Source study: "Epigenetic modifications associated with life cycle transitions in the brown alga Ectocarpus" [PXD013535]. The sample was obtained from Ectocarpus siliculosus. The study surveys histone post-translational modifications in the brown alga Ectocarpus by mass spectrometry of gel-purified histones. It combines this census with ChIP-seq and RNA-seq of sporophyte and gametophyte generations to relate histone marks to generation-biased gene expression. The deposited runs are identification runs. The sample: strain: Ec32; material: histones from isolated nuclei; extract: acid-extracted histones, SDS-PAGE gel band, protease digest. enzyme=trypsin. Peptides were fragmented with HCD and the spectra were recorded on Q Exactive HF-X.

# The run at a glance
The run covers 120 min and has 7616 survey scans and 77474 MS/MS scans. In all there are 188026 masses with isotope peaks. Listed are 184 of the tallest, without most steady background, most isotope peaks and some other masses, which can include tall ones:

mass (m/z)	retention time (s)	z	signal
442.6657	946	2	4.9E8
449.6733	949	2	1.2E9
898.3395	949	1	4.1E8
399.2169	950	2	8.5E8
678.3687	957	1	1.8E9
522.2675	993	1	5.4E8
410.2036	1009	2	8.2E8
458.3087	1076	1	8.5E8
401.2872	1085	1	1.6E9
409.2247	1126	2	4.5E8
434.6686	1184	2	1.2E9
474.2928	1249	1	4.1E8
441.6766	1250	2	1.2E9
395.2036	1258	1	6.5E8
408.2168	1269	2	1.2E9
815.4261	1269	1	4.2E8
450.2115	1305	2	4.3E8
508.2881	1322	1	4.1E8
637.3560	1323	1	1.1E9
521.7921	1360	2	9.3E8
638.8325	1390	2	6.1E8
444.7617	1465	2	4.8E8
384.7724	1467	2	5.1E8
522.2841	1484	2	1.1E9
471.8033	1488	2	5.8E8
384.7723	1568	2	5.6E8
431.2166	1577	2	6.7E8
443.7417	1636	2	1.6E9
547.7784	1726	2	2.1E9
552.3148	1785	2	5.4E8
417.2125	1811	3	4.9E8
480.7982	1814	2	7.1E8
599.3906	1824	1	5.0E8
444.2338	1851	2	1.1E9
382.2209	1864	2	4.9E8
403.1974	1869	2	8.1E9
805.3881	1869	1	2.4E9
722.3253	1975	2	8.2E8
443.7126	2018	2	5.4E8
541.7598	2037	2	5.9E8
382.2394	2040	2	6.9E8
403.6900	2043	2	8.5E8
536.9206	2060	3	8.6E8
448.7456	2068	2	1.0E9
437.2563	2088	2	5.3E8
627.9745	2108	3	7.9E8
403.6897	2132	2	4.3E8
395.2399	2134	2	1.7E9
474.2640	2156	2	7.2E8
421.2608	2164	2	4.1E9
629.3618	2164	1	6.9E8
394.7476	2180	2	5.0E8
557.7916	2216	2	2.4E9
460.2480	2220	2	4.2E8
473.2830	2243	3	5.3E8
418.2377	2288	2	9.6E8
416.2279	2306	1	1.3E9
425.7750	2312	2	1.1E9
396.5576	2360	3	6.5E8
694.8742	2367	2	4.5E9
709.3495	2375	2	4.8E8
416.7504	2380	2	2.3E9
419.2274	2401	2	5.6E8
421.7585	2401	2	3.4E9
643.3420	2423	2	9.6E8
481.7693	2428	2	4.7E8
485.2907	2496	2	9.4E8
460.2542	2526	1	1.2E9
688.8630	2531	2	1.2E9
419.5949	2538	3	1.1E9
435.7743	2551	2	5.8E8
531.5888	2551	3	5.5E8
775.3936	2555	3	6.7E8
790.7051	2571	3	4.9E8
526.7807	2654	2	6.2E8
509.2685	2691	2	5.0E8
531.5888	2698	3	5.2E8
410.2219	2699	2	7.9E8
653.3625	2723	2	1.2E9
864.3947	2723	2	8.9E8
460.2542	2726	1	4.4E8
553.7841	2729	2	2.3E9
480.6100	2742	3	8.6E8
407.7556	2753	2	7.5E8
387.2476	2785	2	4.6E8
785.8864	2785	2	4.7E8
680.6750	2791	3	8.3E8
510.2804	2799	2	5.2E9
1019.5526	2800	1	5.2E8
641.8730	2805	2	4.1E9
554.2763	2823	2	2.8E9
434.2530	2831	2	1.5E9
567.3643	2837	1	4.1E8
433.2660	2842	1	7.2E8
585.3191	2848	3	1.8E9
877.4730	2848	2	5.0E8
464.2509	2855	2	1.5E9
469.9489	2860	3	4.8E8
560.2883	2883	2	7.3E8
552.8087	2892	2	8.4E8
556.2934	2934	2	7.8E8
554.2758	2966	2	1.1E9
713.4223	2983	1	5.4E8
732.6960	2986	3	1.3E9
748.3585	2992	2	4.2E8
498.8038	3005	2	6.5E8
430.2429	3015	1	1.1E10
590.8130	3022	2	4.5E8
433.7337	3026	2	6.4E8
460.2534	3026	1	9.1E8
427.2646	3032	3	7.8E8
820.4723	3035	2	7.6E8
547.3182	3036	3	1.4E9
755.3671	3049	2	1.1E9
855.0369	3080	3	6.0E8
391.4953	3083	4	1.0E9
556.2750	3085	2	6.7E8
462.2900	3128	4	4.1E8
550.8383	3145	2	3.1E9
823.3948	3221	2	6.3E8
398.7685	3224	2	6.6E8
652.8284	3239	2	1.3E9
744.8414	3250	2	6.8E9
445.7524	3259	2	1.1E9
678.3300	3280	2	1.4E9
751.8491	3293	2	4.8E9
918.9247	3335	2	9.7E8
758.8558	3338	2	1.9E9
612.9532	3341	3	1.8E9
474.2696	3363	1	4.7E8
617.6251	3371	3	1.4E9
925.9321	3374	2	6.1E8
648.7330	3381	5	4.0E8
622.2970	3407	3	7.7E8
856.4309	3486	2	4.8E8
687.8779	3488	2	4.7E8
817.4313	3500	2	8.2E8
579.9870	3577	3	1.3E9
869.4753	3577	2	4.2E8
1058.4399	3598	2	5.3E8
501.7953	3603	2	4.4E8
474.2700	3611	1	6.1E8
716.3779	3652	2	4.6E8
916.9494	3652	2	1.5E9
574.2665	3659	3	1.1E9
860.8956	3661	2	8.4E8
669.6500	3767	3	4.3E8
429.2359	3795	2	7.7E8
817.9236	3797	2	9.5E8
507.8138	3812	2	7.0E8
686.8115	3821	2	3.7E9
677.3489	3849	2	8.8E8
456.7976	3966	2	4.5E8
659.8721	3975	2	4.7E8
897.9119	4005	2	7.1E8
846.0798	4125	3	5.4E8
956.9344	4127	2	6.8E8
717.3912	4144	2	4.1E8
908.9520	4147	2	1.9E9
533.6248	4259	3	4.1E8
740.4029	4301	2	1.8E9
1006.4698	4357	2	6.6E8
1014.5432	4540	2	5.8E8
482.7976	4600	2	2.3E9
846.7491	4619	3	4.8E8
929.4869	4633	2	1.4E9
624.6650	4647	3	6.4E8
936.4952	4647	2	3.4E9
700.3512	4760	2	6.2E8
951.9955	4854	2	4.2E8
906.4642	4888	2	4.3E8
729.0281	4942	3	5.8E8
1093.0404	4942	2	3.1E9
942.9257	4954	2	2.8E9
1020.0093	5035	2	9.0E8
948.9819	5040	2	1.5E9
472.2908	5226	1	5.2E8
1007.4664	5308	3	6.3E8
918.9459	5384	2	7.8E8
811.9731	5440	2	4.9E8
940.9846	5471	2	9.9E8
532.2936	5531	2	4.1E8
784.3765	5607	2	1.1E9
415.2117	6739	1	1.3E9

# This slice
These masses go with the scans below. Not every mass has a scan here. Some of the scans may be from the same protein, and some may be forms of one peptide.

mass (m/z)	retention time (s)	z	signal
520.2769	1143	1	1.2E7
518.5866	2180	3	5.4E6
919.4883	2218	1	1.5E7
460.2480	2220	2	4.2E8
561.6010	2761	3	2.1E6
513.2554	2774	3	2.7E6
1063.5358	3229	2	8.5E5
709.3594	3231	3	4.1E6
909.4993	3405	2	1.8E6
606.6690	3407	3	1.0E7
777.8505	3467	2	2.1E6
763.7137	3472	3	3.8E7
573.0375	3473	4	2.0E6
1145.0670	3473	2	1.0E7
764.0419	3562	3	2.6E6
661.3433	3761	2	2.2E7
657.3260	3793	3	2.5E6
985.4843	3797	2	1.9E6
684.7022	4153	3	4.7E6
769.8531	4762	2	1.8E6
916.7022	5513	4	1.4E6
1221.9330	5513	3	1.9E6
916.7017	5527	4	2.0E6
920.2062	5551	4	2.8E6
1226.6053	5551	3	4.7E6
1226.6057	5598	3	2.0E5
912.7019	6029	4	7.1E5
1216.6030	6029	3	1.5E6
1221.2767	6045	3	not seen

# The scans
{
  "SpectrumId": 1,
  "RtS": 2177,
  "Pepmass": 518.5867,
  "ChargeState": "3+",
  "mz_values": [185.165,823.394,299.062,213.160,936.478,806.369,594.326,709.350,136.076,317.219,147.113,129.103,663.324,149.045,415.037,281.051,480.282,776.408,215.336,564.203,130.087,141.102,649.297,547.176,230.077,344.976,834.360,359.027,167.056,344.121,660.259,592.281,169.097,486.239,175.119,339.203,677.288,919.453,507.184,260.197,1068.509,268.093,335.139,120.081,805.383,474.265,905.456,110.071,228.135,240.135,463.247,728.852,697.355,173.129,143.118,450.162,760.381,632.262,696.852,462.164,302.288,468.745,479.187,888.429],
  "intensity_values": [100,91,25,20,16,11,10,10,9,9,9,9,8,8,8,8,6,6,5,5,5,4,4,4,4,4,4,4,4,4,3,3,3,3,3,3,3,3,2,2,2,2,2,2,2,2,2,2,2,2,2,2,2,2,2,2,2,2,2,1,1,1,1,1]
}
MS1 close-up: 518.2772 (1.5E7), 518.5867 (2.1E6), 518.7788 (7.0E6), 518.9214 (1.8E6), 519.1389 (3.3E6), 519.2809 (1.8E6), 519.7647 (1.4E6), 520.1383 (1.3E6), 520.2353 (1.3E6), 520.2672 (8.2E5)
Leading candidate: PAAVM[Oxidation]YELAEC[Carbamidomethyl]RK (90%)
From: Ribulose bisphosphate carboxylase small subunit (rbcS, P24395)
Labelled peaks: 129.103 y1-18 | 130.087 y1-17 | 136.076 Imm-Y | 141.102 a2 | 147.113 y1 | 169.097 b2 | 240.135 b3 | 339.203 b4 | 463.247 y3 | 486.239 b5 | 592.281 y4 | 649.297 b6 | 663.324 y5 | 696.852 y12-64^2 | 697.355 y12-64^2 M+1 | 728.852 y12^2 | 776.408 y6 | 888.429 y7-17 | 905.456 y7 | 1068.509 y8

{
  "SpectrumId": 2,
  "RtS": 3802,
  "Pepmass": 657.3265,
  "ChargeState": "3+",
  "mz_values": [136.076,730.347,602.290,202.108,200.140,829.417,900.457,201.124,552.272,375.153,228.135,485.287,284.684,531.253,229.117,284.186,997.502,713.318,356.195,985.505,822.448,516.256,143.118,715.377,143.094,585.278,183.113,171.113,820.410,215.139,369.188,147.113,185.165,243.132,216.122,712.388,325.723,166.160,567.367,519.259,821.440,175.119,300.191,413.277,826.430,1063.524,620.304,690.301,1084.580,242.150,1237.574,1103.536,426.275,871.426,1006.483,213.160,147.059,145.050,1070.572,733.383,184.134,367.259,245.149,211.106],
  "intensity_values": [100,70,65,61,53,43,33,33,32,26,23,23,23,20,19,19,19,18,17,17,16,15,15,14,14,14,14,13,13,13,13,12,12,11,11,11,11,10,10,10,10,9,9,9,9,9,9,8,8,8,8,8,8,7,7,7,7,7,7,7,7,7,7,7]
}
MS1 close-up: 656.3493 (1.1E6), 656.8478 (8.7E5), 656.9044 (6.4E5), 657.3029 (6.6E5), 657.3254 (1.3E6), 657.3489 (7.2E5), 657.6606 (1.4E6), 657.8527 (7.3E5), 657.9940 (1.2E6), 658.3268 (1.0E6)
Leading candidate: NIQYTISSYAVQARPSGD (99%)
From: Ribulose bisphosphate carboxylase small subunit (rbcS, P24395)
Labelled peaks: 136.076 Imm-Y | 143.118 internal AV-28 | 171.113 internal AV | 183.113 internal IS-18 | 200.140 a2 | 201.124 internal IS | 211.106 b2-17 | 215.139 internal TI | 228.135 b2 | 242.150 internal IQ | 356.195 b3 | 375.153 y4 | 519.259 b4 | 531.253 y5 | 602.290 y6 | 620.304 b5 | 713.318 y7-17 | 715.377 b6-18 | 730.347 y7 | 733.383 b6 | 820.410 b7 | 829.417 y8 | 900.457 y9 | 1063.524 y10 | 1237.574 y12

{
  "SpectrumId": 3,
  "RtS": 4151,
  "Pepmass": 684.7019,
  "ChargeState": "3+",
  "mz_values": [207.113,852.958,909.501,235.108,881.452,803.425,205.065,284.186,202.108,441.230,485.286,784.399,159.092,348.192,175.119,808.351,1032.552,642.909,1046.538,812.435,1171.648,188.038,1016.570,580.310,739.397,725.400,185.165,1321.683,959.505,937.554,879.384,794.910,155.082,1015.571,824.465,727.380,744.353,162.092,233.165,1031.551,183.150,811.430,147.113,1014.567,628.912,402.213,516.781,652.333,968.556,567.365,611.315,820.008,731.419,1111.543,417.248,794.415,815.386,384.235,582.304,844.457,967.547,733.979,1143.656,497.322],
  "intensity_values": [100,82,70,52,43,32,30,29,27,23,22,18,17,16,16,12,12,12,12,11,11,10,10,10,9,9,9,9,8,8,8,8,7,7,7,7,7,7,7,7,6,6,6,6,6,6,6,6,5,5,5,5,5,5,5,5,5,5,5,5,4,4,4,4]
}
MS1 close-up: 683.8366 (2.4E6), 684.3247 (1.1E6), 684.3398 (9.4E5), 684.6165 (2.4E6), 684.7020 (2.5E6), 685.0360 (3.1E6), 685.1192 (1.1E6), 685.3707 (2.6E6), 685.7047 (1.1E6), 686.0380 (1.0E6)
Leading candidate: SFIVQRPITEPGFYLER (99%)
From: Ribulose bisphosphate carboxylase small subunit (rbcS, P24395)
Labelled peaks: 155.082 internal PG | 175.119 y1 | 207.113 a2 | 235.108 b2 | 348.192 b3 | 384.235 internal VQR | 417.248 y3 | 441.230 y7^2 | 497.322 internal IVQR | 580.310 y4 | 652.333 y11-18^2 | 727.380 y5 | 731.419 b6 | 739.397 y12^2 | 784.399 y6 | 794.415 y13-18^2 | 794.910 y13-17^2 | 803.425 y13^2 | 852.958 y14^2 | 881.452 y7 | 909.501 y15^2 | 1111.543 y9 | 1143.656 a10 | 1171.648 b10 | 1321.683 y11

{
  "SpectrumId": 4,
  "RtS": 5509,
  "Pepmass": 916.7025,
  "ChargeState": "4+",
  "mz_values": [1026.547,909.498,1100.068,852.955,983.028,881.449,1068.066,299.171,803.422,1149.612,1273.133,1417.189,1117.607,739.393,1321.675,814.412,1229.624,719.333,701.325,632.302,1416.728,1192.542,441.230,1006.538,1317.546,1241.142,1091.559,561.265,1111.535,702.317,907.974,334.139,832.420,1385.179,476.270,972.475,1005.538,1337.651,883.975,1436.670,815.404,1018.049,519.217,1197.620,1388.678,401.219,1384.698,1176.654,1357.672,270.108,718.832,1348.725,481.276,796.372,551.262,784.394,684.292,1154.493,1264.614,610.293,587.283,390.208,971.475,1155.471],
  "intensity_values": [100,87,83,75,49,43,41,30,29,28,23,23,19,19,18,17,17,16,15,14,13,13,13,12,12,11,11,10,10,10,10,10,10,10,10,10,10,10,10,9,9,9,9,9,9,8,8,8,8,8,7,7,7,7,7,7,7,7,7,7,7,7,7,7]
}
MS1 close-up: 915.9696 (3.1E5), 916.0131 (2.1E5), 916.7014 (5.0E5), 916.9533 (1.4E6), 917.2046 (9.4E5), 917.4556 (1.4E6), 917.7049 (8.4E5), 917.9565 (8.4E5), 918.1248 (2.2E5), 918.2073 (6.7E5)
Relative to scan 3, this peptide measures about 1611.70 Da heavier. Recurring here: that scan's y7, y7^2, y9, y11, y12^2, y13^2, y14^2 and y15^2.
Leading candidate: INAFDASIGTESC[Carbamidomethyl]VM[Oxidation]SFIVQRPITEPGFYLER (99%)
From: Ribulose bisphosphate carboxylase small subunit (rbcS, P24395)
Labelled peaks: 299.171 b3 | 334.139 internal AFD | 441.230 y7^2 | 561.265 b5 | 632.302 b6 | 701.325 b7-18 | 719.333 b7 | 739.393 y12^2 | 784.394 y6 | 803.422 y13^2 | 814.412 b8-18 | 832.420 b8 | 852.955 y14^2 | 881.449 y7 | 909.498 y15^2 | 972.475 b10-18 | 983.028 y16^2 | 1026.547 y17^2 | 1068.066 y18-64^2 | 1091.559 y18-17^2 | 1100.068 y18^2 | 1111.535 y9 | 1197.620 y20-64^2 | 1229.624 y20^2 | 1264.614 y21-17^2 | 1273.133 y21^2 | 1321.675 y11 | 1337.651 y22^2

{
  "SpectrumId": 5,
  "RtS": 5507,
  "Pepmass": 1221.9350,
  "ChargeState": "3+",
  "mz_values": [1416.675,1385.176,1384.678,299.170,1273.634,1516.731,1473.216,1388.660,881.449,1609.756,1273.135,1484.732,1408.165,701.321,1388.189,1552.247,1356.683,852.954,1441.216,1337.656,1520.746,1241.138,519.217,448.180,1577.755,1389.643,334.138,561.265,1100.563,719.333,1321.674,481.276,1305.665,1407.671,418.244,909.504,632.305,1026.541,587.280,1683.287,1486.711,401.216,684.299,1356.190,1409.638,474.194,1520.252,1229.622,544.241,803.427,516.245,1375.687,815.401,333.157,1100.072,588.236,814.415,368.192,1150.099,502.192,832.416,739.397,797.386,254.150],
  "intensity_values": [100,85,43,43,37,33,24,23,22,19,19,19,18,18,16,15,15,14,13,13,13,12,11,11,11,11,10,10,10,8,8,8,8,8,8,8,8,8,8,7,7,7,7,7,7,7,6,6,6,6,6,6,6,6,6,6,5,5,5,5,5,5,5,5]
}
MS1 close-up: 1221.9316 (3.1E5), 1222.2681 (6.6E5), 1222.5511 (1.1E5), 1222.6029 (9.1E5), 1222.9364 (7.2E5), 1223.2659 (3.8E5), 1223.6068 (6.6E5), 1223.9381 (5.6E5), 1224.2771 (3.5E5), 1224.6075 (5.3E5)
Same neutral mass as scan 4, in a different charge state and at about the same time. Recurring here: scan 4's y13^2, y14^2, y15^2, y17^2, y18^2, y20^2, y21^2 and y22^2.
Leading candidate: INAFDASIGTESC[Carbamidomethyl]VM[Oxidation]SFIVQRPITEPGFYLER (99%)
From: Ribulose bisphosphate carboxylase small subunit (rbcS, P24395)
Labelled peaks: 299.170 b3 | 333.157 internal NAF | 334.138 internal AFD | 448.180 internal NAFD | 544.241 b5-17 | 561.265 b5 | 632.305 b6 | 701.321 b7-18 | 719.333 b7 | 739.397 y12^2 | 803.427 y13^2 | 814.415 b8-18 | 815.401 b8-17 | 832.416 b8 | 852.954 y14^2 | 881.449 y7 | 909.504 y15^2 | 1026.541 y17^2 | 1100.072 y18^2 | 1229.622 y20^2 | 1273.135 y21^2 | 1273.634 y21^2 M+1 | 1321.674 y11 | 1337.656 y22^2 | 1384.678 y24-64^2 | 1385.176 y24-64^2 M+1 | 1388.189 y23^2 | 1407.671 y24-18^2 | 1408.165 y24-17^2 | 1416.675 y24^2 | 1473.216 y25^2 | 1516.731 y26^2 | 1520.252 y27-64^2 | 1520.746 y27-64^2 M+1 | 1552.247 y27^2 | 1609.756 y28^2 | 1683.287 y29^2

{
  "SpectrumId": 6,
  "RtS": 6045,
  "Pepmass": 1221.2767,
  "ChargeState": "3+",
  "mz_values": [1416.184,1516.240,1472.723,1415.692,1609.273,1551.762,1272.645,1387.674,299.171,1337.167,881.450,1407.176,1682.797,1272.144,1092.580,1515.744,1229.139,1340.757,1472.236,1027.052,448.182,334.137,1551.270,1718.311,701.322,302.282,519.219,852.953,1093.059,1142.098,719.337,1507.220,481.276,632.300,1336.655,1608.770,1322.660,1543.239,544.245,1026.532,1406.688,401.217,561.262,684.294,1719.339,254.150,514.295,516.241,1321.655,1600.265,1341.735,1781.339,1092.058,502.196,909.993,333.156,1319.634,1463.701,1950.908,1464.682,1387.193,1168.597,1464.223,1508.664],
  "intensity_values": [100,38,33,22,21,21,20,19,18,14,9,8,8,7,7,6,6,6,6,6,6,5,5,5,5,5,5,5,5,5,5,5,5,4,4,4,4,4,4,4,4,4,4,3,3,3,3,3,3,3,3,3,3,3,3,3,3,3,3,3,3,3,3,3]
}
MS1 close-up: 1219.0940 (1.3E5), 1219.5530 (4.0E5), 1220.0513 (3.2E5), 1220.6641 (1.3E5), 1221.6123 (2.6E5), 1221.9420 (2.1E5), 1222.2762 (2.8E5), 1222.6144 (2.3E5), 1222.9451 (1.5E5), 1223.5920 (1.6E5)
Leading candidate: INAFDASIGTESC[Propionamide]VMSFIVQRPITEPGFYLER (40%)
From: Ribulose bisphosphate carboxylase small subunit (rbcS, P24395), if the peptide is right
Labelled peaks: 299.171 b3 | 333.156 internal NAF | 334.137 internal AFD | 448.182 internal NAFD | 544.245 b5-17 | 561.262 b5 | 632.300 b6 | 701.322 b7-18 | 719.337 b7 | 852.953 y14^2 | 881.450 y7 | 1026.532 y17^2 | 1092.058 y18^2 | 1272.144 y21^2 | 1272.645 y21^2 M+1 | 1321.655 y11 | 1322.660 y11 M+1 | 1336.655 y22^2 | 1387.193 y23^2 | 1406.688 y24-18^2 | 1407.176 y24-17^2 | 1415.692 y24^2 | 1463.701 y25-17^2 | 1472.236 y25^2 | 1507.220 y26-17^2 | 1515.744 y26^2 | 1551.270 y27^2 | 1600.265 y28-17^2 | 1608.770 y28^2

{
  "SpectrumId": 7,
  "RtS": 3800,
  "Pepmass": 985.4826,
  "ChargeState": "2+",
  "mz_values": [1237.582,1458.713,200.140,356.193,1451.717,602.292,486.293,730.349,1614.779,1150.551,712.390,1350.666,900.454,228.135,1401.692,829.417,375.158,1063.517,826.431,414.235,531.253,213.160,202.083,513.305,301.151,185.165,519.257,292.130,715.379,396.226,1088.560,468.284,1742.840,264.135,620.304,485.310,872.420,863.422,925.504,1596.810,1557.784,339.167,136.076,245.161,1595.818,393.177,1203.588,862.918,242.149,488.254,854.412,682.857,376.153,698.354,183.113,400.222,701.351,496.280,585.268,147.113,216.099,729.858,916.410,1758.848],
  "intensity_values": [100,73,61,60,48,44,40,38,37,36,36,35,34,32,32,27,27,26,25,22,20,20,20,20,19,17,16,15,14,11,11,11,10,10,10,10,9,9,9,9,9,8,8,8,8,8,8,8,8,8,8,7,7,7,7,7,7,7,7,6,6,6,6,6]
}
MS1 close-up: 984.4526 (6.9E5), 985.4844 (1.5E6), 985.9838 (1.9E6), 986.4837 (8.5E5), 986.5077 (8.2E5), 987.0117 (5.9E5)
Same neutral mass as scan 2, at another charge and at about the same time. The peaks in common include that scan's b5, y5, y6, y7, y8, y9, y10 and y12.
Leading candidate: NIQYTISSYAVQARPSGD (99%)
From: Ribulose bisphosphate carboxylase small subunit (rbcS, P24395)
Labelled peaks: 136.076 Imm-Y | 200.140 a2 | 228.135 b2 | 242.149 internal IQ | 264.135 internal QY-28 | 292.130 internal QY | 339.167 b3-17 | 356.193 b3 | 393.177 internal QYT | 519.257 b4 | 531.253 y5 | 585.268 y6-17 | 602.292 y6 | 620.304 b5 | 715.379 b6-18 | 730.349 y7 | 829.417 y8 | 862.918 y16-18^2 | 863.422 y16-18^2 M+1 | 900.454 y9 | 1063.517 y10 | 1150.551 y11 | 1237.582 y12 | 1350.666 y13 | 1451.717 y14 | 1595.818 b14 | 1596.810 b14 M+1 | 1614.779 y15 | 1742.840 y16

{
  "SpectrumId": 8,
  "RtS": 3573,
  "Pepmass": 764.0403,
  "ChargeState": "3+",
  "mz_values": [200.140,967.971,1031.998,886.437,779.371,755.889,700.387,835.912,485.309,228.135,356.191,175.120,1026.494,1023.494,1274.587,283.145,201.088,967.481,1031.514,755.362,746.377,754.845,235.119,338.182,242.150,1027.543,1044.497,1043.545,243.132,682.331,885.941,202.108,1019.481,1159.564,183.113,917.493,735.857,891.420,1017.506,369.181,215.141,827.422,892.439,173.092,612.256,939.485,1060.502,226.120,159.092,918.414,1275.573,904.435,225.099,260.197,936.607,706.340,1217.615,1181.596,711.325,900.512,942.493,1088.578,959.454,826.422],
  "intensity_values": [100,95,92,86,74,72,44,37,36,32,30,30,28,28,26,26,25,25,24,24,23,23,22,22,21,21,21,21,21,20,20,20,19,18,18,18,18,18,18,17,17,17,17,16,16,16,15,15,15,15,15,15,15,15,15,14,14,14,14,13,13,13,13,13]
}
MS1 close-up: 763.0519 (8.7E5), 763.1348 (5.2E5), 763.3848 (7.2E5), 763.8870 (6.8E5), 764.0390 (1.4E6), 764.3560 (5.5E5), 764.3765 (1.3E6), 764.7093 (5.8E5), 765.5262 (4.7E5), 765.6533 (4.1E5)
Leading candidate: NIQYTISSYAVQ[Deamidated]ARPSGDRY (80%)
From: Ribulose bisphosphate carboxylase small subunit (rbcS, P24395), if the peptide is right
Labelled peaks: 200.140 a2 | 228.135 b2 | 338.182 y2 | 356.191 b3 | 735.857 y13^2 | 779.371 y14^2 | 835.912 y15^2 | 886.437 y16^2 | 904.435 y8-17 | 959.454 y17-17^2 | 967.971 y17^2 | 1023.494 y18-17^2 | 1031.998 y18^2

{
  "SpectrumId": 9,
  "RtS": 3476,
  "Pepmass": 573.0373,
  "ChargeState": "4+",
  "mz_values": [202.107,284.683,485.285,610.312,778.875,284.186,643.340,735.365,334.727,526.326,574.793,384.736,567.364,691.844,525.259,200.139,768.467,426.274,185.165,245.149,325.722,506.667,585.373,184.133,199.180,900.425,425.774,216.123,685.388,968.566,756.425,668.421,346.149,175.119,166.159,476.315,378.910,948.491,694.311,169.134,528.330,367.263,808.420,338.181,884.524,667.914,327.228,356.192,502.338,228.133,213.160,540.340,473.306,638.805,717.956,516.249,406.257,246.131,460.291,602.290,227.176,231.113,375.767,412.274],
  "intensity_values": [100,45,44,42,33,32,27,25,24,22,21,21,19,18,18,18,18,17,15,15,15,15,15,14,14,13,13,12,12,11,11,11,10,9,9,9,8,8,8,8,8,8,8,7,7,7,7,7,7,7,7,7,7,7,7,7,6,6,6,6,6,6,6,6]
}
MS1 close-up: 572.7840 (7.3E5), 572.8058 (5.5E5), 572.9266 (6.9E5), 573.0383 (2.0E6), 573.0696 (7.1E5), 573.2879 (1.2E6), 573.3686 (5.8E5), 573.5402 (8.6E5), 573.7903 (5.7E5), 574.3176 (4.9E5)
Relative to scan 2, the neutral mass is about 319.16 Da heavier. Recurring here: scan 2's b2 and b3. Shifted by that mass: that scan's y4 to 694.311 (y6 here).
Leading candidate: NIQYTISSYAVQARPSGDRY (99%)
From: Ribulose bisphosphate carboxylase small subunit (rbcS, P24395)
Labelled peaks: 200.139 a2 | 228.133 b2 | 338.181 y2 | 356.192 b3 | 516.249 y9-18^2 | 525.259 y9^2 | 574.793 y10^2 | 602.290 b5-18 | 610.312 y11^2 | 691.844 y12^2 | 694.311 y6 | 735.365 y13^2 | 778.875 y14^2

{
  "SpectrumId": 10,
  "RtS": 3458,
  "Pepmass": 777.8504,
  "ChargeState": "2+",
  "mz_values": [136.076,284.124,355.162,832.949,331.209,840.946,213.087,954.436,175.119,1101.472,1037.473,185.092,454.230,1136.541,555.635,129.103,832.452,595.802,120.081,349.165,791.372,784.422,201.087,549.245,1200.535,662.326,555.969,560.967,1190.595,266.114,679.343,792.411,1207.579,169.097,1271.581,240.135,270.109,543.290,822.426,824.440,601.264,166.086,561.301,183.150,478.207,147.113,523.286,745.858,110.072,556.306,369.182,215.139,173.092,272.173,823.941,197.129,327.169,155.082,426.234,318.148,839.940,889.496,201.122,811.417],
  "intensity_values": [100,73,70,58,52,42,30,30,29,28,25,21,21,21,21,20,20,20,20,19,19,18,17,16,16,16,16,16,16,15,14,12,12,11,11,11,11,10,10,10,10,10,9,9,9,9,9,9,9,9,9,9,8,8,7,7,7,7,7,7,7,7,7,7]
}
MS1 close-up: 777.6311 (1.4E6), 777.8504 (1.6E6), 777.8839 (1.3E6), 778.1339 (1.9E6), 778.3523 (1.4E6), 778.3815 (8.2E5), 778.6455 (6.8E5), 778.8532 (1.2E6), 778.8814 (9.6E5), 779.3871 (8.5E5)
Leading candidate: DPAAVM[Oxidation]YELAEC[Propionamide]R (90%)
From: Ribulose bisphosphate carboxylase small subunit (rbcS, P24395)
Labelled peaks: 136.076 Imm-Y | 169.097 internal PA | 173.092 internal AE-28 | 175.119 y1 | 185.092 a2 | 201.087 internal AE | 213.087 b2 | 240.135 internal PAA | 266.114 b3-18 | 284.124 b3 | 318.148 internal AVM[Oxidation] | 327.169 a4 | 349.165 y2 | 355.162 b4 | 426.234 a5 | 454.230 b5 | 478.207 y3 | 549.245 y4 | 601.264 b6 | 662.326 y5 | 791.372 y6 | 954.436 y7 | 1037.473 y8-64 | 1101.472 y8 | 1136.541 y9-64 | 1200.535 y9 | 1207.579 y10-64 | 1271.581 y10

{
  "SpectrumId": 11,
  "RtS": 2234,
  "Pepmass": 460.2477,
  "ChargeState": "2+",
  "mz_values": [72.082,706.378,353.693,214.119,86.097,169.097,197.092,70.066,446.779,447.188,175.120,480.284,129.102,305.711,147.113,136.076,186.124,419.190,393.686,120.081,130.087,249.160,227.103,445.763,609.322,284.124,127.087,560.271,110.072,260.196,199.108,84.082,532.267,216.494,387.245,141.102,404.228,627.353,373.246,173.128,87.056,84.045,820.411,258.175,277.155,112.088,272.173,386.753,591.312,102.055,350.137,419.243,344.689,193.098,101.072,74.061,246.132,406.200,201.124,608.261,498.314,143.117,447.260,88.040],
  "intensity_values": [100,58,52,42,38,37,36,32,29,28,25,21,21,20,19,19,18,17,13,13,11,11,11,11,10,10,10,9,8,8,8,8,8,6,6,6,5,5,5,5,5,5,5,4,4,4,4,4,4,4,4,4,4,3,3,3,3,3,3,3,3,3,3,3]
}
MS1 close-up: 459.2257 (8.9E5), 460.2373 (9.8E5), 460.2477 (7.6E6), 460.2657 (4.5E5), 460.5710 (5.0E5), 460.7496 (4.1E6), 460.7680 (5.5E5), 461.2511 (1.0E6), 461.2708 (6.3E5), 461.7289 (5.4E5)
Leading candidate: VNPEGYIK (99%)
From: Ribulose bisphosphate carboxylase small subunit (rbcS, P24395)
Labelled peaks: 70.066 Imm-P | 72.082 Imm-V | 84.045 Imm-E-18 | 84.082 Imm-K-17 | 86.097 Imm-L/I | 87.056 Imm-N | 102.055 Imm-E | 129.102 y1-18 | 130.087 y1-17 | 136.076 Imm-Y | 147.113 y1 | 186.124 a2 | 197.092 b2-17 | 199.108 internal PE-28 | 214.119 b2 | 227.103 internal PE | 249.160 internal YI-28 | 260.196 y2 | 277.155 internal YI | 284.124 internal PEG | 344.689 y6-18^2 | 350.137 internal EGY | 353.693 y6^2 | 447.188 internal PEGY | 480.284 y4 | 560.271 internal PEGYI | 591.312 y5-18 | 609.322 y5 | 706.378 y6 | 820.411 y7

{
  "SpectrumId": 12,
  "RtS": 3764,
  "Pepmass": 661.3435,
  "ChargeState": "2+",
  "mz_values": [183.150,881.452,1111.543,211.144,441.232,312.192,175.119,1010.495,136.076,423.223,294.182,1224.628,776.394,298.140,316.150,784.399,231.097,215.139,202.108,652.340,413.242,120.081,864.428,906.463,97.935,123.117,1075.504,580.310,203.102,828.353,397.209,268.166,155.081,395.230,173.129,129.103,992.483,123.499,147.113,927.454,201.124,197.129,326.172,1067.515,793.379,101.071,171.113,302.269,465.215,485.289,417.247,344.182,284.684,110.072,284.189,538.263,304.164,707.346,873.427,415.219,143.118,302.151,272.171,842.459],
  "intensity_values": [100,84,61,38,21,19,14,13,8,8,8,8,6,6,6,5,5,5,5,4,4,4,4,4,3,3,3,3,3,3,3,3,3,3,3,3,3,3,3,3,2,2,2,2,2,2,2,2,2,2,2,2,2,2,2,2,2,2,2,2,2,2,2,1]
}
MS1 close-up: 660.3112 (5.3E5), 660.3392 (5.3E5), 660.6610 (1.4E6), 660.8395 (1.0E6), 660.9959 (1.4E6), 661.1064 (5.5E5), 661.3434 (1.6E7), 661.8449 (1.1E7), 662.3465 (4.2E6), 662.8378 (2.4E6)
Relative to scan 3, the neutral mass is about 730.41 Da lighter. The peaks in common include that scan's y1, y3, y4, y6, y7 and y9. Moved by the same mass: that scan's b10 to 441.232 (b4 here).
Leading candidate: PITEPGFYLER (99%)
From: Ribulose bisphosphate carboxylase small subunit (rbcS, P24395)
Labelled peaks: 120.081 Imm-F | 136.076 Imm-Y | 155.081 internal PG | 175.119 y1 | 183.150 a2 | 197.129 internal IT-18 | 203.102 internal TE-28 | 211.144 b2 | 215.139 internal IT | 231.097 internal TE | 294.182 b3-18 | 302.151 internal PGF | 304.164 y2 | 312.192 b3 | 326.172 internal ITE-18 | 344.182 internal ITE | 413.242 a4 | 417.247 y3 | 423.223 b4-18 | 441.232 b4 | 465.215 internal PGFY | 580.310 y4 | 652.340 p-18^2 | 784.399 y6 | 864.428 y7-17 | 881.452 y7 | 992.483 y8-18 | 1010.495 y8 | 1111.543 y9 | 1224.628 y10

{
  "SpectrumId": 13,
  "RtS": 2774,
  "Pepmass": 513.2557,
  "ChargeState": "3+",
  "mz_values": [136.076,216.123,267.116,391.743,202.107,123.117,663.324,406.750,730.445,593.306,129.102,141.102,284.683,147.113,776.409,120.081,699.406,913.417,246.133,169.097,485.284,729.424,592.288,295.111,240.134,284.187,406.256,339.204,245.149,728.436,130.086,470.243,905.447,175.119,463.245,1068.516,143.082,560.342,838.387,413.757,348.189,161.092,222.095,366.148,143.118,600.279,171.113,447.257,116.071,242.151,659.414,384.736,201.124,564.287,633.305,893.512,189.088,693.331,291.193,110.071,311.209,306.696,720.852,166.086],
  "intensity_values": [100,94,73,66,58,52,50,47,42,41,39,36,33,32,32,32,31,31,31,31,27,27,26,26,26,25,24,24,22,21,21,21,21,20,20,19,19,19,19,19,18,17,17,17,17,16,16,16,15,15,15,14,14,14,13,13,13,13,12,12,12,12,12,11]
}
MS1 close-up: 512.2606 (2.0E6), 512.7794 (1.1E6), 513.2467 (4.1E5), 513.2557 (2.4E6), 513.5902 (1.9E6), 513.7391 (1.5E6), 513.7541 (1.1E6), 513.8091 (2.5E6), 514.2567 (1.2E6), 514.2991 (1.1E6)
Compared with scan 1, this peptide measures about 15.99 Da lighter. The peaks in common include that scan's b4, y1, y3, y4, y5, y6, y7 and y8. Moved by the same mass, divided by the ion's charge: scan 1's b5 to 470.243, b6 to 633.305, y12^2 to 720.852.
Leading candidate: PAAVMYELAEC[Carbamidomethyl]RK (99%)
From: Ribulose bisphosphate carboxylase small subunit (rbcS, P24395)
Labelled peaks: 129.102 y1-18 | 130.086 y1-17 | 136.076 Imm-Y | 141.102 a2 | 147.113 y1 | 169.097 b2 | 240.134 b3 | 242.151 internal AAV | 311.209 a4 | 339.204 b4 | 463.245 y3 | 470.243 b5 | 592.288 y4 | 600.279 y9^2 | 633.305 b6 | 663.324 y5 | 720.852 y12^2 | 776.409 y6 | 905.447 y7 | 1068.516 y8

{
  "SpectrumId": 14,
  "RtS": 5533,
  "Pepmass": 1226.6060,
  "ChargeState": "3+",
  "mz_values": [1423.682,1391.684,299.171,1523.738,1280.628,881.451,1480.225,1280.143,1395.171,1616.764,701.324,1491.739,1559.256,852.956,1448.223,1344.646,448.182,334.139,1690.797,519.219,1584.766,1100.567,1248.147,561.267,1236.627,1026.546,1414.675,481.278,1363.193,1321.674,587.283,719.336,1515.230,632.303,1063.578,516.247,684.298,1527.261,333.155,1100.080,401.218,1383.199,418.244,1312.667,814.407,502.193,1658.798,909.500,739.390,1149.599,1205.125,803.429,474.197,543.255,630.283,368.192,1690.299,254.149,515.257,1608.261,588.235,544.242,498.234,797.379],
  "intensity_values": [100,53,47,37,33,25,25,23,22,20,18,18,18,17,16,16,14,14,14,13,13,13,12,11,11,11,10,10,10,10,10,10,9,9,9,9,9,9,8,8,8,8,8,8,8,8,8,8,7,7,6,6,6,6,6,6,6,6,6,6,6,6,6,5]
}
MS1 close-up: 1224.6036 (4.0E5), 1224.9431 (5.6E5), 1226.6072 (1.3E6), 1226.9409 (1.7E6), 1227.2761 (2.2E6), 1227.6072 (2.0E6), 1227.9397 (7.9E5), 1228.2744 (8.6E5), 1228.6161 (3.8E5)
Compared with scan 5, the neutral mass is about 14.01 Da heavier. Recurring here: scan 5's y7, y11, y12^2, y13^2, y14^2, y15^2, y17^2 and y18^2. Moved by the same mass, divided by the ion's charge: that scan's y20^2 to 1236.627, y21^2 to 1280.143, y22^2 to 1344.646, y23^2 to 1395.171, y24^2 to 1423.682.
Leading candidate: INAFDASIGTESC[Propionamide]VM[Oxidation]SFIVQRPITEPGFYLER (90%)
From: Ribulose bisphosphate carboxylase small subunit (rbcS, P24395)
Labelled peaks: 299.171 b3 | 333.155 internal NAF | 334.139 internal AFD | 448.182 internal NAFD | 543.255 b5-18 | 544.242 b5-17 | 561.267 b5 | 632.303 b6 | 701.324 b7-18 | 719.336 b7 | 739.390 y12^2 | 803.429 y13^2 | 814.407 b8-18 | 852.956 y14^2 | 881.451 y7 | 909.500 y15^2 | 1026.546 y17^2 | 1100.080 y18^2 | 1149.599 y19^2 | 1236.627 y20^2 | 1280.143 y21^2 | 1312.667 y22-64^2 | 1321.674 y11 | 1344.646 y22^2 | 1395.171 y23^2 | 1414.675 y24-18^2 | 1423.682 y24^2 | 1480.225 y25^2 | 1515.230 y26-17^2 | 1523.738 y26^2 | 1527.261 y27-64^2 | 1559.256 y27^2 | 1608.261 y28-17^2 | 1616.764 y28^2 | 1690.299 y29^2 | 1690.797 y29^2 M+1

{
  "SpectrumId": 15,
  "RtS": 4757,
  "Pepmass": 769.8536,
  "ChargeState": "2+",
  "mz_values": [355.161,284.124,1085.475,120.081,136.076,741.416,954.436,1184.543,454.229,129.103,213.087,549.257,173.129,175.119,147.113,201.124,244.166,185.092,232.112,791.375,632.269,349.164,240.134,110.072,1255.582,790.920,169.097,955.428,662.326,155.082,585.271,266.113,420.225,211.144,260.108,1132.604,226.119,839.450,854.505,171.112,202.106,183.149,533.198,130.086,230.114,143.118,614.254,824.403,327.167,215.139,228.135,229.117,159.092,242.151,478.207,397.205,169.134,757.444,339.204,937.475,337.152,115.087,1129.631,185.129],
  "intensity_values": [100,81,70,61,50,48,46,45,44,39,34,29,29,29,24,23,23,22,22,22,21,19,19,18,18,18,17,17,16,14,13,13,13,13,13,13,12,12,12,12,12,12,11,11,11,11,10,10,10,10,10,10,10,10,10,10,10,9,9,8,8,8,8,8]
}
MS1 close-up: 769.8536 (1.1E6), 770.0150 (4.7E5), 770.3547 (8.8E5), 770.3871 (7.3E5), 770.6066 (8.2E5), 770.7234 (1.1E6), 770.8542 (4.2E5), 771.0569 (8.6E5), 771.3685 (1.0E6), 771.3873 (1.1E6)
Relative to scan 10, this peptide measures about 15.99 Da lighter. Recurring here: that scan's b4, b5, y1, y2, y3, y5, y6 and y7. Moved by the same mass: that scan's b6 to 585.271, y8 to 1085.475, y9 to 1184.543, y10 to 1255.582.
Leading candidate: DPAAVMYELAEC[Propionamide]R (90%)
From: Ribulose bisphosphate carboxylase small subunit (rbcS, P24395)
Labelled peaks: 136.076 Imm-Y | 143.118 internal AV-28 | 169.097 internal PA | 171.112 internal AV | 175.119 y1 | 185.092 a2 | 185.129 internal LA | 213.087 b2 | 240.134 internal PAA | 242.151 internal AAV | 266.113 b3-18 | 284.124 b3 | 327.167 a4 | 337.152 b4-18 | 339.204 internal PAAV | 349.164 y2 | 355.161 b4 | 454.229 b5 | 478.207 y3 | 585.271 b6 | 662.326 y5 | 791.375 y6 | 954.436 y7 | 1085.475 y8 | 1184.543 y9 | 1255.582 y10

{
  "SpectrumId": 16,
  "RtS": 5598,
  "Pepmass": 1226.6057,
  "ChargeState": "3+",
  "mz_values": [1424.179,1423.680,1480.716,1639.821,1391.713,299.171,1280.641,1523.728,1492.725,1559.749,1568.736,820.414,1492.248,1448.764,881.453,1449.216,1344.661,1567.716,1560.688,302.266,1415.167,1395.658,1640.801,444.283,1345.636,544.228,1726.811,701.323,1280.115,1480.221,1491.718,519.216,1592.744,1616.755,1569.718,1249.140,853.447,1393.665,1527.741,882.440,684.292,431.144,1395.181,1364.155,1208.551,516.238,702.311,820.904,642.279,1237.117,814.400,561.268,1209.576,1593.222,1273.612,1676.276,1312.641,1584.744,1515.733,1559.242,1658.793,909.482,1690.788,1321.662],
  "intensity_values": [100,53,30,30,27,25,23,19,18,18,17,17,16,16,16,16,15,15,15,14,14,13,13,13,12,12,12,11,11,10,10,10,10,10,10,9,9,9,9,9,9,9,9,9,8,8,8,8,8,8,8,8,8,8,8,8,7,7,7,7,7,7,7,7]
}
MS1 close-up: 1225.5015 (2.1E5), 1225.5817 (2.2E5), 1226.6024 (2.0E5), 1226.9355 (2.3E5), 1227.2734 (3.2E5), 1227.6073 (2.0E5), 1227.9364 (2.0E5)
Leading candidate: INAFDASIGTESC[Carbamidomethyl]VM[Oxidation]SFIVQR[Methyl]PITEPGFYLER (25%) or INAFDASIGTE[Methyl]SC[Carbamidomethyl]VM[Oxidation]SFIVQRPITEPGFYLER (10%)
The doubt is over which residue is modified.
From: Ribulose bisphosphate carboxylase small subunit (rbcS, P24395), if the peptide is right
Labelled peaks for the first candidate: 299.171 b3 | 544.228 b5-17 | 561.268 b5 | 701.323 b7-18 | 702.311 b7-17 | 814.400 b8-18 | 881.453 y7 | 1280.115 y21^2 | 1312.641 y22-64^2 | 1321.662 y11 | 1344.661 y22^2 | 1395.181 y23^2 | 1415.167 y24-17^2 | 1423.680 y24^2 | 1424.179 y24^2 M+1 | 1480.221 y25^2 | 1480.716 y25^2 M+1 | 1523.728 y26^2 | 1559.242 y27^2 | 1559.749 y27^2 M+1 | 1616.755 y28^2

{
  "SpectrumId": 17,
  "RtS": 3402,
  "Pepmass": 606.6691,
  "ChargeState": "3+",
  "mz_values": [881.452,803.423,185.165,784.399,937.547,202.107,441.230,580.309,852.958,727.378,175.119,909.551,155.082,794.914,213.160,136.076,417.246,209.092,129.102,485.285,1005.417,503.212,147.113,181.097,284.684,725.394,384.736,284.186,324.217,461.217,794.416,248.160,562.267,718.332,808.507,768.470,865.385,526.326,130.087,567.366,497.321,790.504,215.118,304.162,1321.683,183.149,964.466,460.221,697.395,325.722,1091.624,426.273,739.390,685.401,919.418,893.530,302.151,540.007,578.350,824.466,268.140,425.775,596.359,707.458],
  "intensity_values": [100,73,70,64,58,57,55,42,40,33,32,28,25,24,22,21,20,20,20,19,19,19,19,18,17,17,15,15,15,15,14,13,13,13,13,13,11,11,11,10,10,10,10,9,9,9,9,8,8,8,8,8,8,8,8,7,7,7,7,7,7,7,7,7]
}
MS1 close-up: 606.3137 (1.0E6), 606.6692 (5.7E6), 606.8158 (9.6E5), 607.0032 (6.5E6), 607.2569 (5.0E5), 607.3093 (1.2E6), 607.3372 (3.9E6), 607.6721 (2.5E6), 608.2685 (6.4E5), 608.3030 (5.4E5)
Relative to scan 3, the neutral mass is about 234.10 Da lighter. Shared peaks include scan 3's y5, y6, y7, y7^2, y11, y12^2, y13^2 and y14^2. Moved by the same mass: scan 3's b6 to 497.321 (b4 here), b10 to 937.547 (b8 here).
Leading candidate: IVQRPITEPGFYLER (99%)
From: Ribulose bisphosphate carboxylase small subunit (rbcS, P24395)
Labelled peaks: 136.076 Imm-Y | 155.082 internal PG | 175.119 y1 | 185.165 a2 | 213.160 b2 | 302.151 internal PGF | 304.162 y2 | 417.246 y3 | 441.230 y7^2 | 497.321 b4 | 580.309 y4 | 707.458 b6 | 727.378 y5 | 739.390 y12^2 | 784.399 y6 | 794.416 y13-18^2 | 794.914 y13-17^2 | 803.423 y13^2 | 808.507 b7 | 852.958 y14^2 | 881.452 y7 | 909.551 a8 | 937.547 b8 | 1091.624 b10 | 1321.683 y11

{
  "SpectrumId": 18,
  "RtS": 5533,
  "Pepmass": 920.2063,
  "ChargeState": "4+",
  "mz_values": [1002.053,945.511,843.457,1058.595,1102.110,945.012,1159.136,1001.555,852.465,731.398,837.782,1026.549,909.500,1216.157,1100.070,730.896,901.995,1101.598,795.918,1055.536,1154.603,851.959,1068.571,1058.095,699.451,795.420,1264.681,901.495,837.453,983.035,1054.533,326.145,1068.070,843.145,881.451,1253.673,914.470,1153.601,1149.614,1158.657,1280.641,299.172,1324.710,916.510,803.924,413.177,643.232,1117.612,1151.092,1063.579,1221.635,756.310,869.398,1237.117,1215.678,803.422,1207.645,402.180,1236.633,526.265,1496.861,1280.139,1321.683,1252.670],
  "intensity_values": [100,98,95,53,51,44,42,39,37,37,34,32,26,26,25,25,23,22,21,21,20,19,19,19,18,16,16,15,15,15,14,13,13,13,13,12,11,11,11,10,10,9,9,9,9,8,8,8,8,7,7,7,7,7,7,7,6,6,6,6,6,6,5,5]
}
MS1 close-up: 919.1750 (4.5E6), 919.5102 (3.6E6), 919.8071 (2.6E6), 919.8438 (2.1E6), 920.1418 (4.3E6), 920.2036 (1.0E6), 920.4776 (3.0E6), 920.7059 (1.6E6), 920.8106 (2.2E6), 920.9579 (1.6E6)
Leading candidate: INAFDASIGTESC[Propionamide]VM[Oxidation]SFIVQRPITEPGFYLER (40%)
From: Ribulose bisphosphate carboxylase small subunit (rbcS, P24395), if the peptide is right
Labelled peaks: 299.172 b3 | 803.422 y13^2 | 803.924 y13^2 M+1 | 881.451 y7 | 909.500 y15^2 | 983.035 y16^2 | 1026.549 y17^2 | 1068.070 y18-64^2 | 1068.571 y18-64^2 M+1 | 1100.070 y18^2 | 1149.614 y19^2 | 1236.633 y20^2 | 1280.139 y21^2 | 1280.641 y21^2 M+1 | 1321.683 y11

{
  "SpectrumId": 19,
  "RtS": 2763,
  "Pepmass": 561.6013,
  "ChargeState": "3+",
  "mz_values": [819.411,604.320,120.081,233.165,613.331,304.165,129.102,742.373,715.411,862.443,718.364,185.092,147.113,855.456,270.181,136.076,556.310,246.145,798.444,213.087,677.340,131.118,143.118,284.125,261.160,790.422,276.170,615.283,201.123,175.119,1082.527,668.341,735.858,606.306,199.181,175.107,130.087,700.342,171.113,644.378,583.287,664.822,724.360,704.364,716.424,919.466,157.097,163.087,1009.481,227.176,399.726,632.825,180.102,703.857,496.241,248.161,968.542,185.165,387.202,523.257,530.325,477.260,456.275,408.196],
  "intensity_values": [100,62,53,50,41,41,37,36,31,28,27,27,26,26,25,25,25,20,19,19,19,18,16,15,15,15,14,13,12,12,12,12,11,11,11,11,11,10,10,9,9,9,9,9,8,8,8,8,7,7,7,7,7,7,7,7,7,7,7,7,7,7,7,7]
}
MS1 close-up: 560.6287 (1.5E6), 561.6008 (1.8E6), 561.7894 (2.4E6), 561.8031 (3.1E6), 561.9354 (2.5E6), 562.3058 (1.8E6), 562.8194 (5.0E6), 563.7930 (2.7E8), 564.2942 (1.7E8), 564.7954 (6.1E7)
Compared with scan 10, the neutral mass is about 128.10 Da heavier. Shared peaks include scan 10's b2 and b3. Moved by the same mass: that scan's y2 to 477.260 (y3 here), y3 to 606.306 (y4 here), y4 to 677.340 (y5 here), y5 to 790.422 (y6 here), y6 to 919.466 (y7 here).
Leading candidate: DPAAVM[Oxidation]YELAEC[Carbamidomethyl]R[Methyl]K (85%)
From: Ribulose bisphosphate carboxylase small subunit (rbcS, P24395)
Labelled peaks: 129.102 y1-18 | 130.087 y1-17 | 136.076 Imm-Y | 147.113 y1 | 185.092 a2 | 213.087 b2 | 284.125 b3 | 387.202 y6-17^2 | 477.260 y3 | 523.257 y13^3 | 583.287 y9-64^2 | 606.306 y4 | 615.283 y9^2 | 632.825 y10-64^2 | 664.822 y10^2 | 668.341 y11-64^2 | 677.340 y5 | 700.342 y11^2 | 703.857 y12-64^2 | 704.364 y12-64^2 M+1 | 735.858 y12^2 | 790.422 y6 | 919.466 y7 | 1082.527 y8

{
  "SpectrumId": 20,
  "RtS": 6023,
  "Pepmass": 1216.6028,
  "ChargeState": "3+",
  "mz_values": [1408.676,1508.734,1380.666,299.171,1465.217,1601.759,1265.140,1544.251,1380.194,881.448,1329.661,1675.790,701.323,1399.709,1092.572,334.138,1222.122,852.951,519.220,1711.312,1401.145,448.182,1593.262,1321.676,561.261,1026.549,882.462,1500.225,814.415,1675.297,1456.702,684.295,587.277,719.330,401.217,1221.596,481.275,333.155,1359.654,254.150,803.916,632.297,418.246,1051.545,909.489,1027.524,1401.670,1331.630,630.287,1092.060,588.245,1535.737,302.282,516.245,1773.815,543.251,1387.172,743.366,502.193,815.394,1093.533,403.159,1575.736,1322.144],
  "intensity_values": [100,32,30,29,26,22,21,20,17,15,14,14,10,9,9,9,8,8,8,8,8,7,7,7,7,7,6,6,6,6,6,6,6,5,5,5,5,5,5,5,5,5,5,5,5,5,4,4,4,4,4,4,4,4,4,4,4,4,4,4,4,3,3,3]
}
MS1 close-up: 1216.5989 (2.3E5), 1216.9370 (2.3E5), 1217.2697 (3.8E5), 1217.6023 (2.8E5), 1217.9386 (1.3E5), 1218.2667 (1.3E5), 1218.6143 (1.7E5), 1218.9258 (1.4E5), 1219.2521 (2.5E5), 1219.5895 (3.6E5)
Compared with scan 4, this peptide measures about 15.99 Da lighter. The peaks in common include that scan's b5, b6, b7, y7, y11, y14^2, y15^2 and y17^2. Moved by the same mass, divided by the ion's charge: scan 4's y18^2 to 1092.060, y21^2 to 1265.140, y22^2 to 1329.661.
Leading candidate: INAFDASIGTESC[Carbamidomethyl]VMSFIVQRPITEPGFYLER (99%)
From: Ribulose bisphosphate carboxylase small subunit (rbcS, P24395)
Labelled peaks: 299.171 b3 | 333.155 internal NAF | 334.138 internal AFD | 448.182 internal NAFD | 543.251 b5-18 | 561.261 b5 | 632.297 b6 | 701.323 b7-18 | 719.330 b7 | 815.394 b8-17 | 852.951 y14^2 | 881.448 y7 | 909.489 y15^2 | 1026.549 y17^2 | 1092.060 y18^2 | 1093.533 y9-18 | 1221.596 y20^2 | 1265.140 y21^2 | 1321.676 y11 | 1329.661 y22^2 | 1408.676 y24^2 | 1456.702 y25-17^2 | 1465.217 y25^2 | 1500.225 y26-17^2 | 1508.734 y26^2 | 1535.737 y27-17^2 | 1544.251 y27^2 | 1593.262 y28-17^2 | 1601.759 y28^2 | 1675.297 y29^2 | 1675.790 y29^2 M+1

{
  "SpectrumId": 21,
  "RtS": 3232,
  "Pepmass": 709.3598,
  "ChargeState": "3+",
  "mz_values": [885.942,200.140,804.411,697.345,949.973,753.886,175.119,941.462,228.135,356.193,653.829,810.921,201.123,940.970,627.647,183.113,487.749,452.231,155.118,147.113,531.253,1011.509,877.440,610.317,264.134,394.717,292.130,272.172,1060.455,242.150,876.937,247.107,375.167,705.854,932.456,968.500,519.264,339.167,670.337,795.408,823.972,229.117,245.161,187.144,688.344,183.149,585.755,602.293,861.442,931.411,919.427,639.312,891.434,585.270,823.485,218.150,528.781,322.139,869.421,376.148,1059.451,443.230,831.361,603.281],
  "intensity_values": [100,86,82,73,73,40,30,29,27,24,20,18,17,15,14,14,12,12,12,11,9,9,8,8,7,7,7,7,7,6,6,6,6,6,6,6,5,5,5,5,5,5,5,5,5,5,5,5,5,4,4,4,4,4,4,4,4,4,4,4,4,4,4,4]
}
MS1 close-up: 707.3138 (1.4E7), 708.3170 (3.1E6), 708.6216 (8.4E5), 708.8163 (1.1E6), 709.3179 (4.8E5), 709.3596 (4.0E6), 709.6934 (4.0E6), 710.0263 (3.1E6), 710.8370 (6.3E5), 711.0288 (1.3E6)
Compared with scan 2, this peptide measures about 156.10 Da heavier. The peaks in common include scan 2's b2 and b3. Moved by the same mass: scan 2's y4 to 531.253 (y5 here).
Leading candidate: NIQYTISSYAVQARPSGDR (99%)
From: Ribulose bisphosphate carboxylase small subunit (rbcS, P24395)
Labelled peaks: 175.119 y1 | 183.113 internal IS-18 | 200.140 a2 | 201.123 internal IS | 228.135 b2 | 242.150 internal IQ | 264.134 internal QY-28 | 292.130 internal QY | 322.139 internal SYA | 339.167 b3-17 | 356.193 b3 | 528.781 y10^2 | 531.253 y5 | 602.293 b5-18 | 603.281 b5-17 | 610.317 y11^2 | 653.829 y12^2 | 688.344 y13-18^2 | 697.345 y13^2 | 753.886 y14^2 | 795.408 y15-18^2 | 804.411 y15^2 | 869.421 y8-17 | 876.937 y16-18^2 | 877.440 y16-18^2 M+1 | 885.942 y16^2 | 940.970 y17-18^2 | 941.462 y17-17^2 | 949.973 y17^2 | 968.500 y9-17

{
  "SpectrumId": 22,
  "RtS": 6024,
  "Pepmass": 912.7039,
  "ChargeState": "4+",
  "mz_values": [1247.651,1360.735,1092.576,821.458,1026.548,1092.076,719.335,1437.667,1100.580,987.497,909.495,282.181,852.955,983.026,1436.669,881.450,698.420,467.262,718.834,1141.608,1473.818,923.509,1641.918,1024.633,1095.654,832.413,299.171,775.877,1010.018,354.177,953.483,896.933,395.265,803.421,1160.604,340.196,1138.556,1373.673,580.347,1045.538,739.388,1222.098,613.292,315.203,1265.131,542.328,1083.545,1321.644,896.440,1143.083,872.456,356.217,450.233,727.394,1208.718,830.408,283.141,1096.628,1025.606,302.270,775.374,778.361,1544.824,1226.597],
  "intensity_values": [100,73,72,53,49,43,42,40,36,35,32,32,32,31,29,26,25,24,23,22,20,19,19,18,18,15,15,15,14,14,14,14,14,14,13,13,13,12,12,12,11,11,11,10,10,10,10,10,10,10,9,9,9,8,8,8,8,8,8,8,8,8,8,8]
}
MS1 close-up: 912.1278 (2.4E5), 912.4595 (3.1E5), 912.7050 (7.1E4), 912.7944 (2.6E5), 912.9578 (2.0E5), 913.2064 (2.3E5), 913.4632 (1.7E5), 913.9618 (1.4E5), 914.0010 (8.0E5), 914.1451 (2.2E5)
Same neutral mass as scan 20, in a different charge state and at about the same time. Recurring here: scan 20's b3, b7, y7, y14^2, y15^2, y17^2, y18^2 and y21^2.
Leading candidate: INAFDASIGTESC[Carbamidomethyl]VMSFIVQRPITEPGFYLER (90%)
From: Ribulose bisphosphate carboxylase small subunit (rbcS, P24395)
Labelled peaks: 299.171 b3 | 719.335 b7 | 739.388 y12^2 | 803.421 y13^2 | 832.413 b8 | 852.955 y14^2 | 881.450 y7 | 909.495 y15^2 | 983.026 y16^2 | 1026.548 y17^2 | 1083.545 y18-17^2 | 1092.076 y18^2 | 1092.576 y18^2 M+1 | 1141.608 y19^2 | 1265.131 y21^2

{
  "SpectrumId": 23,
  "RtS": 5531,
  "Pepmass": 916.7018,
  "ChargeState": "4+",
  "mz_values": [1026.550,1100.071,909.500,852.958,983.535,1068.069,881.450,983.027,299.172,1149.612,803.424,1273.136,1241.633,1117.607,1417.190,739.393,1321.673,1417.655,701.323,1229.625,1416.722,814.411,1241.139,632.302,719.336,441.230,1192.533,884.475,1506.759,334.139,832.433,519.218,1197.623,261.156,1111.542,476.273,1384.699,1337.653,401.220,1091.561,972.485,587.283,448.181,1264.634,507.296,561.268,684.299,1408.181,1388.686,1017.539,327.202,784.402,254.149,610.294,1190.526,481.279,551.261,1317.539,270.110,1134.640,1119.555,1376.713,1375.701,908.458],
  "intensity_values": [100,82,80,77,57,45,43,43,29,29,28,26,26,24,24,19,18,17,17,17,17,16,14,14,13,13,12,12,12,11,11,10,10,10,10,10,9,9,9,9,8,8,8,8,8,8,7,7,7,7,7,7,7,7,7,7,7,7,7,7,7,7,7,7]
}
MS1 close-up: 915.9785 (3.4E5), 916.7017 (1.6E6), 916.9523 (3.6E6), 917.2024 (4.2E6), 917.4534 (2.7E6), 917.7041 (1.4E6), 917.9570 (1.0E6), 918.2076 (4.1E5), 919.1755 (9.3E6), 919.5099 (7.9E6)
Same precursor as scan 4 and at about the same time. The peaks in common include that scan's y14^2, y15^2, y16^2, y17^2, y18^2, y20^2, y21^2 and y22^2.
Leading candidate: INAFDASIGTESC[Carbamidomethyl]VM[Oxidation]SFIVQRPITEPGFYLER (99%)
From: Ribulose bisphosphate carboxylase small subunit (rbcS, P24395)
Labelled peaks: 299.172 b3 | 334.139 internal AFD | 441.230 y7^2 | 448.181 internal NAFD | 561.268 b5 | 632.302 b6 | 701.323 b7-18 | 719.336 b7 | 739.393 y12^2 | 784.402 y6 | 803.424 y13^2 | 814.411 b8-18 | 852.958 y14^2 | 881.450 y7 | 909.500 y15^2 | 972.485 b10-18 | 983.027 y16^2 | 983.535 y16^2 M+1 | 1017.539 y17-18^2 | 1026.550 y17^2 | 1068.069 y18-64^2 | 1091.561 y18-17^2 | 1100.071 y18^2 | 1111.542 y9 | 1117.607 y19-64^2 | 1149.612 y19^2 | 1197.623 y20-64^2 | 1229.625 y20^2 | 1241.139 y21-64^2 | 1241.633 y21-64^2 M+1 | 1273.136 y21^2 | 1321.673 y11 | 1337.653 y22^2 | 1408.181 y24-17^2

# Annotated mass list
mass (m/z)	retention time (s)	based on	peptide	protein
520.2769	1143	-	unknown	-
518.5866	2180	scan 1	PAAVM[Oxidation]YELAEC[Carbamidomethyl]RK	rbcS
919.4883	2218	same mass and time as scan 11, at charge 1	VNPEGYIK	rbcS
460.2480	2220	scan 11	VNPEGYIK	rbcS
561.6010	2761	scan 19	DPAAVM[Oxidation]YELAEC[Carbamidomethyl]R[Methyl]K	rbcS
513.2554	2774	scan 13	PAAVMYELAEC[Carbamidomethyl]RK	rbcS
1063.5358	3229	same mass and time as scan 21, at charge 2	NIQYTISSYAVQARPSGDR	rbcS
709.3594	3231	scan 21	NIQYTISSYAVQARPSGDR	rbcS
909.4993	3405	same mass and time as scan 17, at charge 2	IVQRPITEPGFYLER	rbcS
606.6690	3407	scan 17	IVQRPITEPGFYLER	rbcS
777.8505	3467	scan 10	DPAAVM[Oxidation]YELAEC[Propionamide]R	rbcS
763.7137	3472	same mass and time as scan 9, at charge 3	NIQYTISSYAVQARPSGDRY	rbcS
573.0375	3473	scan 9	NIQYTISSYAVQARPSGDRY	rbcS
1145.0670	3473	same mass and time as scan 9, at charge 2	NIQYTISSYAVQARPSGDRY	rbcS
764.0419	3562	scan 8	NIQYTISSYAVQ[Deamidated]ARPSGDRY (uncertain)	rbcS, if the peptide is right
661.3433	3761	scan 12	PITEPGFYLER	rbcS
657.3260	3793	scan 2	NIQYTISSYAVQARPSGD	rbcS
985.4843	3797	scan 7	NIQYTISSYAVQARPSGD	rbcS
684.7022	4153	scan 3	SFIVQRPITEPGFYLER	rbcS
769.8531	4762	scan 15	DPAAVMYELAEC[Propionamide]R	rbcS
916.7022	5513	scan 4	INAFDASIGTESC[Carbamidomethyl]VM[Oxidation]SFIVQRPITEPGFYLER	rbcS
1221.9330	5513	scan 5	INAFDASIGTESC[Carbamidomethyl]VM[Oxidation]SFIVQRPITEPGFYLER	rbcS
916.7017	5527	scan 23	INAFDASIGTESC[Carbamidomethyl]VM[Oxidation]SFIVQRPITEPGFYLER	rbcS
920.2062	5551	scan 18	INAFDASIGTESC[Propionamide]VM[Oxidation]SFIVQRPITEPGFYLER (only a guess)	rbcS, if the peptide is right
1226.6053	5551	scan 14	INAFDASIGTESC[Propionamide]VM[Oxidation]SFIVQRPITEPGFYLER	rbcS
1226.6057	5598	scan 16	INAFDASIGTESC[Carbamidomethyl]VM[Oxidation]SFIVQR[Methyl]PITEPGFYLER (only a guess)	rbcS, if the peptide is right
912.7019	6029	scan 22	INAFDASIGTESC[Carbamidomethyl]VMSFIVQRPITEPGFYLER	rbcS
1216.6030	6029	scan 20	INAFDASIGTESC[Carbamidomethyl]VMSFIVQRPITEPGFYLER	rbcS
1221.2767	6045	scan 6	INAFDASIGTESC[Propionamide]VMSFIVQRPITEPGFYLER (only a guess)	rbcS, if the peptide is right

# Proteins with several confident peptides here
- Scans 1, 2, 3, 4, 5, 7, 9, 10, 11, 12, 13, 14, 15, 17, 19, 20, 21, 22 and 23: 11 peptides of Ribulose bisphosphate carboxylase small subunit (rbcS, P24395). These scans cover residues 60-113 and 120-139 of its 139 residues. Scans 6, 8, 16 and 18 may belong here too.